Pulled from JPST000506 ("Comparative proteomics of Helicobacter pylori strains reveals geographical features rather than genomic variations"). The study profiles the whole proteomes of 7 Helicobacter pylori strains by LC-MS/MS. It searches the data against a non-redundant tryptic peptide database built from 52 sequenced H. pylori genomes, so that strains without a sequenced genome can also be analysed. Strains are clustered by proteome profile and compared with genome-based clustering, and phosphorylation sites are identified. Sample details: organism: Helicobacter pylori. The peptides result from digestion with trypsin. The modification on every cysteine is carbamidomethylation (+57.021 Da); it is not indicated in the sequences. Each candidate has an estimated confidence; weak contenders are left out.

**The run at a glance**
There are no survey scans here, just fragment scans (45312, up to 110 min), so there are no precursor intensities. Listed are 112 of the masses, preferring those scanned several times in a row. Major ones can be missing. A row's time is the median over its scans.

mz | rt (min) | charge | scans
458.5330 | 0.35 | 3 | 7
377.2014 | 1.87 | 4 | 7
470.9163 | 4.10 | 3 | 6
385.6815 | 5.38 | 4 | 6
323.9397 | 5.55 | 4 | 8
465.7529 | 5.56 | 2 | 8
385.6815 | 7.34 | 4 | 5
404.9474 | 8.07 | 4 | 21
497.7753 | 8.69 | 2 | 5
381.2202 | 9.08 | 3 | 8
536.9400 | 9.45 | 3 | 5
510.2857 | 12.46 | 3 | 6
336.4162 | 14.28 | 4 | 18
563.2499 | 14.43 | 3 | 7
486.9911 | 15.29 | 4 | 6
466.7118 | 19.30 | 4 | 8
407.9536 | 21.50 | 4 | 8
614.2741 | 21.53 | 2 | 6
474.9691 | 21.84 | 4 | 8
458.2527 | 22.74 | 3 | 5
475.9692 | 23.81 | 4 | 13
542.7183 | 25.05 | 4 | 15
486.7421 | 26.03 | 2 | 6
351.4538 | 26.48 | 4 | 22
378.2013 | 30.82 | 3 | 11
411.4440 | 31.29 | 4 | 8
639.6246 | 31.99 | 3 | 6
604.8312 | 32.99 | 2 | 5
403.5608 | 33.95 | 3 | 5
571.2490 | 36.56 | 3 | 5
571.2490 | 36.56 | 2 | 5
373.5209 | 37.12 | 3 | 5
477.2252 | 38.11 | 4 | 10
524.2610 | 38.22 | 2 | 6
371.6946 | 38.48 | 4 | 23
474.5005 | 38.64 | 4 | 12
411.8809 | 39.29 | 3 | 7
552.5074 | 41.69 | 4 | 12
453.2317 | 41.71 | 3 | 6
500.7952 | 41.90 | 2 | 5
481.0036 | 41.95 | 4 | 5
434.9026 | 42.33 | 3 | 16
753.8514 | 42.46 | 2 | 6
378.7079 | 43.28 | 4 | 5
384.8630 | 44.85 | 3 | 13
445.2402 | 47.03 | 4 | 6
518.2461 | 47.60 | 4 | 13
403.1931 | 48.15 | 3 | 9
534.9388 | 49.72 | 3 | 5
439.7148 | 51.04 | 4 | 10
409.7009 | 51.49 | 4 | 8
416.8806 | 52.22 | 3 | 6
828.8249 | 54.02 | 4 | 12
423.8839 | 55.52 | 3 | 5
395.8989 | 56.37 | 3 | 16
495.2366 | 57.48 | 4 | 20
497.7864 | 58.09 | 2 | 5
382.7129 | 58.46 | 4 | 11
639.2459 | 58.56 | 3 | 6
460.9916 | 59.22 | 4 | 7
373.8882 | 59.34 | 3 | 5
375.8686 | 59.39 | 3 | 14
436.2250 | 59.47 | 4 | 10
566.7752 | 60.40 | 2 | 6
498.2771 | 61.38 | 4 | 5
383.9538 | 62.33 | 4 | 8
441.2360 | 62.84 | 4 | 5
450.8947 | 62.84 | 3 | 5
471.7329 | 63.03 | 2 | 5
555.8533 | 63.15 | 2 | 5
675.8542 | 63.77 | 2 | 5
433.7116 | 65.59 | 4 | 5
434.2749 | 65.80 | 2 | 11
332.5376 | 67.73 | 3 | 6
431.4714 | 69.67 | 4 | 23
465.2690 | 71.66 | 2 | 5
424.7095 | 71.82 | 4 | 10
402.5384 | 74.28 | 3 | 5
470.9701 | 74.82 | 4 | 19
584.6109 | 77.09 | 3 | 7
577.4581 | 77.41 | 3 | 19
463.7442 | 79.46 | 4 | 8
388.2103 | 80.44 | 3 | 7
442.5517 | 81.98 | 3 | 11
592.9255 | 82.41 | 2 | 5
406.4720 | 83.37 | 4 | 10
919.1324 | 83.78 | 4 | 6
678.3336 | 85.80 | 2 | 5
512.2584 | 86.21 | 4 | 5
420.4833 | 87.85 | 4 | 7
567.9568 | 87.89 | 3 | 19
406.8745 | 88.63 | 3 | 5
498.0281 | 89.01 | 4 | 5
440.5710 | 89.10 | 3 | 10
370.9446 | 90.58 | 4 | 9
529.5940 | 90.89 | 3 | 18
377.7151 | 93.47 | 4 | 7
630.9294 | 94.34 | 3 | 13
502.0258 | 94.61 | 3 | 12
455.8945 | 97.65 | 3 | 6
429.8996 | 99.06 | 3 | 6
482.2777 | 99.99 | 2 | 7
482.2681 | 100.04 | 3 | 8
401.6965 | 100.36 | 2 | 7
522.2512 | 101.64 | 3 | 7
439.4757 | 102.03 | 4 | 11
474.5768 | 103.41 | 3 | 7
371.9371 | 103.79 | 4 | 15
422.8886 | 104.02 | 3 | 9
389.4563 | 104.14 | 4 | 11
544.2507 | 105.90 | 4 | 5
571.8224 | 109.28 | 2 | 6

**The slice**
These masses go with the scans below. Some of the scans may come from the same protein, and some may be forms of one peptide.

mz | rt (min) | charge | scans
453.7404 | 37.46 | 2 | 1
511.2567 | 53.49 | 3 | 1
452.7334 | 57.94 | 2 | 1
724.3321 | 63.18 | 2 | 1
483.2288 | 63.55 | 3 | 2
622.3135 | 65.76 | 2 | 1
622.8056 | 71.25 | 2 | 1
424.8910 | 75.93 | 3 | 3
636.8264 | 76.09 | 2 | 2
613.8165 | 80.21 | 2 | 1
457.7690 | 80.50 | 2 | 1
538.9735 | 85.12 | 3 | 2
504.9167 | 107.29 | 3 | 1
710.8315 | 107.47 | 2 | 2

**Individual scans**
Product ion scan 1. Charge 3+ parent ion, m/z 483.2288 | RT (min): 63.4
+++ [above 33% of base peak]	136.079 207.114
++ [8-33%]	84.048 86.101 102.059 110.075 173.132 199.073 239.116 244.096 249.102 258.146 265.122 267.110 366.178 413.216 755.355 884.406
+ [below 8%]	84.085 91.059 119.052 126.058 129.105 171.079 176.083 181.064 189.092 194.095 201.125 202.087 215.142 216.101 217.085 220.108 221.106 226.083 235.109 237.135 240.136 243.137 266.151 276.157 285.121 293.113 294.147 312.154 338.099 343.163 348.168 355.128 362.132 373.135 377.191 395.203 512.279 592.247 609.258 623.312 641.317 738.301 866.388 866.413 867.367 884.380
Annotated peaks: 276.16: y2+ +EK; 413.22: y3+ +H; 207.11: y3++; 512.28: y4+ +V; 641.32: y5+ +E; 755.36: y6+ +N; 884.41: y7+ +E; 235.11: b2+ +AY; 258.15: y2-H2O+; 395.20: y3-H2O+; 623.31: y5-H2O+; 866.39: y7-H2O+; 867.37: y7-NH3+; 201.13: int. SI; 237.14: int. VH; 267.11: int. HE; 293.11: int. YE; 343.16: int. NEV; 348.17: int. EVH-H2O; 366.18: int. EVH; 373.14: int. ENE; 136.08: Y immonium
Ranking:
- AYESIENEVHEK: 0.99
Source protein: Competence protein (AA973_05590, A0A024C9F8)

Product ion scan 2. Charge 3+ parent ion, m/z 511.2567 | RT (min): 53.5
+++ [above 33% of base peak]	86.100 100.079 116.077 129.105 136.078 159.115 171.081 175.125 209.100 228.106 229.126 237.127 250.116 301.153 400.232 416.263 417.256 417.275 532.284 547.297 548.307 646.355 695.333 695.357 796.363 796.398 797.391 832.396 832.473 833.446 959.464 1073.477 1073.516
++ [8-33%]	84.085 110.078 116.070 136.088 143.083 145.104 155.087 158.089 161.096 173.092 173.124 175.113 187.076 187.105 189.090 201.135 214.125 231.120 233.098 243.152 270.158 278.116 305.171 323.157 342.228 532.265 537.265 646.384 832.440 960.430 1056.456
Annotated peaks: 417.26: y3+ +NKR; 532.28: y4+ +D; 695.36: y5+ +Y; 796.40: y6+ +T; 959.46: y7+ +Y; 1073.52: y8+ +N; 173.09: b2+ +AT; 400.23: y3-NH3+; 136.08: Y immonium
Ranking:
- ATVSVNYTYDNKR as its M+1 isotope: 0.99
Source protein: Lipoprotein (B0X56_07240, A0ABD6QVH1)

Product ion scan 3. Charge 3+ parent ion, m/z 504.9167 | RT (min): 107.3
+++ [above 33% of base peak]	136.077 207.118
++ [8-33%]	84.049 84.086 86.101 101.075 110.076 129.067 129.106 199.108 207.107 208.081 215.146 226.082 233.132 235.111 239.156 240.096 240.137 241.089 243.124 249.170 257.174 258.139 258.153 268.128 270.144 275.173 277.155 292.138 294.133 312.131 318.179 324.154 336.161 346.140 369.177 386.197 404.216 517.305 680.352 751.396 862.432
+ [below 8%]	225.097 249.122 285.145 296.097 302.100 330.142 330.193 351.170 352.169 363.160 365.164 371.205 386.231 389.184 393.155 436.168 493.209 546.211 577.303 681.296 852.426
Annotated peaks: 275.17: y2+ +QK; 404.22: y3+ +E; 517.31: y4+ +L; 680.35: y5+ +Y; 751.40: y6+ +A; 235.11: b2+ +AY; 363.16: b3+ +Q; 386.20: y3-H2O+; 346.14: b3-NH3+; 270.14: int. PTA; 312.13: int. QNS-H2O; 330.14: int. QNS; 493.21: int. YQNS; 136.08: Y immonium
Ranking:
- AYQNSPTAYLEQK: 0.99
Source protein: DNA 3'-5' helicase (F7218_02680, A0A7K1NZC2)

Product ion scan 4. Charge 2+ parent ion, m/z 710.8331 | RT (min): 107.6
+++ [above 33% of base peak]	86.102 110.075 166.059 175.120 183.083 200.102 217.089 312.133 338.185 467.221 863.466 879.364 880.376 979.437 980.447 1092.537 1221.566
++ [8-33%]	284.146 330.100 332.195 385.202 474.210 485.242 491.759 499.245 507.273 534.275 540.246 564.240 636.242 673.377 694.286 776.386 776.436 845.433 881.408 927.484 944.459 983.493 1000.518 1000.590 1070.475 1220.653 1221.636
Annotated peaks: 175.12: y1+ +R; 534.28: y4+ +MEV; 880.38: y7+ +N[Deamidated]AC; 979.44: y8+ +V; 1092.54: y9+ +L; 1221.57: y10+ +E; 200.10: b2+ +AQ
Ranking:
- AQELVN[Deamidated]ACMEVR: 0.95
Source protein: Hydrogenase formation protein HypD (BIZ48_06565, A0A1Q9JCC8)

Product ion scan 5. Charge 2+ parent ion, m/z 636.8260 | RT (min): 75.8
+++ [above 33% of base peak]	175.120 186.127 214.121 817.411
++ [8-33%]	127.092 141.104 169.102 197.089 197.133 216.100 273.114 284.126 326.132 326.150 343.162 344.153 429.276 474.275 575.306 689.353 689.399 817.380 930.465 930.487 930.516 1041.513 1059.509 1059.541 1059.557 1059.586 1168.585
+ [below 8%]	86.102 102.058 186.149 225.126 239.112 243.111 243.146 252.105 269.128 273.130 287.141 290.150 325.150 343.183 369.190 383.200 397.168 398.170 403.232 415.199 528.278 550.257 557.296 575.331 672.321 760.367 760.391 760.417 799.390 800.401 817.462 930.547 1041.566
Annotated peaks: 175.12: y1+ +R; 290.15: y2+ +D; 403.23: y3+ +I; 474.28: y4+ +A; 575.31: y5+ +T; 689.35: y6+ +N; 760.39: y7+ +A; 817.41: y8+ +G; 930.49: y9+ +I; 1059.54: y10+ +E; 214.12: b2+ +NV; 343.16: b3+ +E; 799.39: b8+; 557.30: y5-H2O+; 672.32: y6-NH3+; 800.40: y8-NH3+; 1041.51: y10-H2O+; 197.09: b2-NH3+; 325.15: b3-H2O+; 326.13: b3-NH3+; 186.13: a2+; 344.15: int. GANT
Ranking:
- NVEIGANTAIDR: 0.99
Source protein: UDP-3-O-acylglucosamine N-acyltransferase (lpxD, O24991)

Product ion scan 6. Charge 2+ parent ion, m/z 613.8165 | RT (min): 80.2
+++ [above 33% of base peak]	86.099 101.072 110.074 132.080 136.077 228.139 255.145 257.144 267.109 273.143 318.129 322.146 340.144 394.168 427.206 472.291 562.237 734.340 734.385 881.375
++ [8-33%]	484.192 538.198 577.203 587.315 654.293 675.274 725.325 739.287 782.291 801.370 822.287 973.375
Annotated peaks: 472.29: y4+; 587.32: y5+ +D; 734.39: y6+ +F; 255.15: y2-NH3+; 86.10: L/I immonium; 101.07: Q immonium; 110.07: H immonium
Ranking:
- LNQHFDLSPR: 0.90
Source protein: Flagellum-specific ATP synthase (fliI, O07025)

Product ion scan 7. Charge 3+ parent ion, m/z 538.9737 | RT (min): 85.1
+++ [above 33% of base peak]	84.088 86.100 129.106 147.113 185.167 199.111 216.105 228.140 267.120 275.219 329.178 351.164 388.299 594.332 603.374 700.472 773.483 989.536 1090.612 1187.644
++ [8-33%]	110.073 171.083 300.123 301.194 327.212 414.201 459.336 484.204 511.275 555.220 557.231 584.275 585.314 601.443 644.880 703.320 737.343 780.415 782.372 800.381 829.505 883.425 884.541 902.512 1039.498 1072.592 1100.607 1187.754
Annotated peaks: 147.11: y1+ +K; 388.30: y3+ +IK; 459.34: y4+ +A; 603.37: y6+ +SG; 773.48: y8+ +GI; 1090.61: y11+ +TSE; 1187.64: y12+ +P; 594.33: y12++; 1072.59: y11-H2O+; 185.17: a2+; 414.20: int. NTPT
Ranking:
- VINTPTSEGISGAIKK: 0.90
Source protein: Cysteine synthase (cysM, P56067)

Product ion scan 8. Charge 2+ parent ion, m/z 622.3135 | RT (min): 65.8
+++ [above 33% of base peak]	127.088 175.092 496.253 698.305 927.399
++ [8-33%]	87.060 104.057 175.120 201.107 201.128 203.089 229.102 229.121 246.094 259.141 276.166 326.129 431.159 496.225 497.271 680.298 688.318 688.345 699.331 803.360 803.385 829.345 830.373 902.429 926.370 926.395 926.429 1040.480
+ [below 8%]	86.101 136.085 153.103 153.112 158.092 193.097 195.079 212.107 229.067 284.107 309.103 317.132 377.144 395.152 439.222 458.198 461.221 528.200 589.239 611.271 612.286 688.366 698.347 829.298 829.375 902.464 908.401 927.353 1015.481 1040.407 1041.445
Annotated peaks: 175.12: y1+ +R; 688.35: y6+; 803.36: y7+ +D; 902.43: y8+ +V; 229.12: b2+ +VE; 158.09: y1-NH3+; 458.20: y4-NH3+; 201.13: a2+
Ranking:
- VEIVDVNNGER: 0.90
Source protein: Aspartate 1-decarboxylase (panD, P56065)

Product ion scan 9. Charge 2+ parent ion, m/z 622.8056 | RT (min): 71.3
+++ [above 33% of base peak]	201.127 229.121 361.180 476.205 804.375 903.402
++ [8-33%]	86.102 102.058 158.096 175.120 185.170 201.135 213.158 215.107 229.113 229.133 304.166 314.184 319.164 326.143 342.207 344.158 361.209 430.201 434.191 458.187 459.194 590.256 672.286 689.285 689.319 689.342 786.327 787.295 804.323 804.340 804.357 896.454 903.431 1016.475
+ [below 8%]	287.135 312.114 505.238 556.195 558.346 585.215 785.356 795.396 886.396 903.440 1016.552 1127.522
Compared with scan 8, the neutral mass is about 0.98 Da heavier. Recurring here: that scan's b2+ and y1+. Moved by the same mass: scan 8's y6+ to 689.32, y7+ to 804.34, y8+ to 903.43.
Annotated peaks: 175.12: y1+ +R; 304.17: y2+ +E; 361.18: y3+ +G; 476.21: y4+ +N[Deamidated]; 590.26: y5+ +N; 689.32: y6+ +V; 804.34: y7+ +D; 903.43: y8+ +V; 229.12: b2+ +VE; 342.21: b3+ +I; 158.10: y1-NH3+; 287.14: y2-NH3+; 344.16: y3-NH3+; 459.19: y4-NH3+; 672.29: y6-NH3+; 786.33: y7-H2O+; 886.40: y8-NH3+; 1127.52: y10-H2O+; 201.13: a2+
Ranking:
- VEIVDVNN[Deamidated]GER: 0.98
Source protein: Aspartate 1-decarboxylase (panD, P56065)

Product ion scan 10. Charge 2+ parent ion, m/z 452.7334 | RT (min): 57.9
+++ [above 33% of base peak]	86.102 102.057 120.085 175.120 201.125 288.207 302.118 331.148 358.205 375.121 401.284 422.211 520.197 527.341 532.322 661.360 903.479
Annotated peaks: 175.12: y1+ +R; 288.21: y2+ +I; 401.28: y3+ +L; 532.32: y4+ +M; 661.36: y5+ +E
Ranking:
- ENEMLIR: 0.99
Source protein: Flagellum-specific ATP synthase (fliI, O07025)

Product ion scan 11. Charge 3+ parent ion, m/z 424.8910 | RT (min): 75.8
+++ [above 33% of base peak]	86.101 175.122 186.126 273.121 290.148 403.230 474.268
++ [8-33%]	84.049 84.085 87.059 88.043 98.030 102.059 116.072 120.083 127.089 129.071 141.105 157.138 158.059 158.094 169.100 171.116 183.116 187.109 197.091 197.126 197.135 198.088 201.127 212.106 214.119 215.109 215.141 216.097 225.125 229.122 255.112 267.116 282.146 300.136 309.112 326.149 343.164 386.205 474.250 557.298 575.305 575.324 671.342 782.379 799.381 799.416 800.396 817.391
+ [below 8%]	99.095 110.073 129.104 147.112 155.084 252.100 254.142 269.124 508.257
Same neutral mass as scan 5, at another charge and at about the same time. The peaks in common include that scan's b2+, b3+, b8+, y1+, y2+, y3+ and y4+.
Annotated peaks: 175.12: y1+ +R; 290.15: y2+ +D; 403.23: y3+ +I; 474.27: y4+ +A; 575.32: y5+ +T; 214.12: b2+ +NV; 343.16: b3+ +E; 799.38: b8+; 158.09: y1-NH3+; 273.12: y2-NH3+; 386.21: y3-NH3+; 229.12: y4-NH3++; 557.30: y5-H2O+; 671.34: y6-H2O+; 799.42: y8-H2O+; 800.40: y8-NH3+; 197.09: b2-NH3+; 782.38: b8-NH3+; 186.13: a2+; 198.09: int. NT-H2O; 216.10: int. NT
Ranking:
- NVEIGANTAIDR: 0.99
Source protein: UDP-3-O-acylglucosamine N-acyltransferase (lpxD, O24991)

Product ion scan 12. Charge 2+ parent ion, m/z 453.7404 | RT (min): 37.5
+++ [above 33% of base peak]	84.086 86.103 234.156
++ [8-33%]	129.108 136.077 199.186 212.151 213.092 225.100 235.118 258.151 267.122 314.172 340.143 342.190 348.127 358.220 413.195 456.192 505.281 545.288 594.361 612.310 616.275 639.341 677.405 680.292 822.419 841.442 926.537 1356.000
Annotated peaks: none made
Ranking: unassigned

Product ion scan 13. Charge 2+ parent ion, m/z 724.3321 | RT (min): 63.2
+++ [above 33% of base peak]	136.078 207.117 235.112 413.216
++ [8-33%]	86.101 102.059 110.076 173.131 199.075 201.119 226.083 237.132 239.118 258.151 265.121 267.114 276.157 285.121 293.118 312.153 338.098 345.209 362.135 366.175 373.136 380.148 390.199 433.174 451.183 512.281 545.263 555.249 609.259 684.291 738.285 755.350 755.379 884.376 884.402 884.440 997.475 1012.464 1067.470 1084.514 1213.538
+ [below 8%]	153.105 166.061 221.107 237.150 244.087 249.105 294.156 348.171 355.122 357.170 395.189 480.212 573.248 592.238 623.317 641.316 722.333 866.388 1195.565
The same neutral mass as scan 1, at another charge and at about the same time. Shared peaks include scan 1's b2+, y2+, y3+, y4+, y5+ and y7+.
Annotated peaks: 276.16: y2+ +EK; 413.22: y3+ +H; 512.28: y4+ +V; 641.32: y5+ +E; 755.38: y6+ +N; 884.40: y7+ +E; 997.48: y8+ +I; 1084.51: y9+ +S; 235.11: b2+ +AY; 451.18: b4+ +ES; 623.32: y5-H2O+; 866.39: y7-H2O+; 1195.57: y10-H2O+; 433.17: b4-H2O+; 355.12: int. ENE-H2O; 366.18: int. EVH; 373.14: int. ENE; 136.08: Y immonium
Ranking:
- AYESIENEVHEK: 0.99
Source protein: Competence protein (AA973_05590, A0A024C9F8)

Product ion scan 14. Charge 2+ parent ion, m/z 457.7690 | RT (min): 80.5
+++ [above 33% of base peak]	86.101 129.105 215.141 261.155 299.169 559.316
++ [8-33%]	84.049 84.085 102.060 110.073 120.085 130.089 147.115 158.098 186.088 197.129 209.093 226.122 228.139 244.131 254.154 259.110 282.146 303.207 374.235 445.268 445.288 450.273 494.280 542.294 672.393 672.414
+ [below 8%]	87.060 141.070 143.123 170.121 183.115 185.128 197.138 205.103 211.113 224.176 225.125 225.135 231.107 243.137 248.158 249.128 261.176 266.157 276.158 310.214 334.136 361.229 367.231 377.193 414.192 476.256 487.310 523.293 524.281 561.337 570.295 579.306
Annotated peaks: 147.12: y1+ +K; 261.16: y2+ +N; 374.24: y3+ +L; 445.27: y4+ +A; 559.32: y5+ +N; 672.41: y6+ +I; 243.14: b2+ +EL; 244.13: y2-NH3+; 542.29: y5-NH3+; 225.13: b2-H2O+; 523.29: b5-H2O+; 524.28: b5-NH3+; 215.14: a2+; 299.17: int. INA
Ranking:
- ELINALNK: 0.95
Source protein: Uncharacterized protein HP_1531 (HP_1531, P64665)

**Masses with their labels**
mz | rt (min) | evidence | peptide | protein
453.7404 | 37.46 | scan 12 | unassigned | -
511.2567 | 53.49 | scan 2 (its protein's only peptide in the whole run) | ATVSVNYTYDNKR as its M+1 isotope | Lipoprotein (A0ABD6QVH1) (rests on one peptide)
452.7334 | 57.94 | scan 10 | ENEMLIR | fliI
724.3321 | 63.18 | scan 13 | AYESIENEVHEK | Competence protein (A0A024C9F8)
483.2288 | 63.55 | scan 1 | AYESIENEVHEK | Competence protein (A0A024C9F8)
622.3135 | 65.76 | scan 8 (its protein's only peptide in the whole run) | VEIVDVNNGER | panD (rests on one peptide)
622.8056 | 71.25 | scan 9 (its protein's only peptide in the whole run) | VEIVDVNN[Deamidated]GER | panD (rests on one peptide)
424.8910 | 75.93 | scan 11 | NVEIGANTAIDR | lpxD
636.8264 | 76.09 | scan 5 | NVEIGANTAIDR | lpxD
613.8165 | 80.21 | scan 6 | LNQHFDLSPR | fliI
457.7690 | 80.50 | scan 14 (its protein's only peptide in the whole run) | ELINALNK | HP_1531 (rests on one peptide)
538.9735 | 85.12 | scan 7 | VINTPTSEGISGAIKK | cysM
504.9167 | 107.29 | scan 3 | AYQNSPTAYLEQK | DNA 3'-5' helicase (A0A7K1NZC2)
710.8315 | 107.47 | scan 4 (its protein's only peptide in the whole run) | AQELVN[Deamidated]ACMEVR | Hydrogenase formation protein HypD (A0A1Q9JCC8) (rests on one peptide)

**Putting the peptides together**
- Scans 6 and 10: 2 peptides of Flagellum-specific ATP synthase (fliI, O07025). These scans cover residues 10-19 and 380-386 of its 434 residues.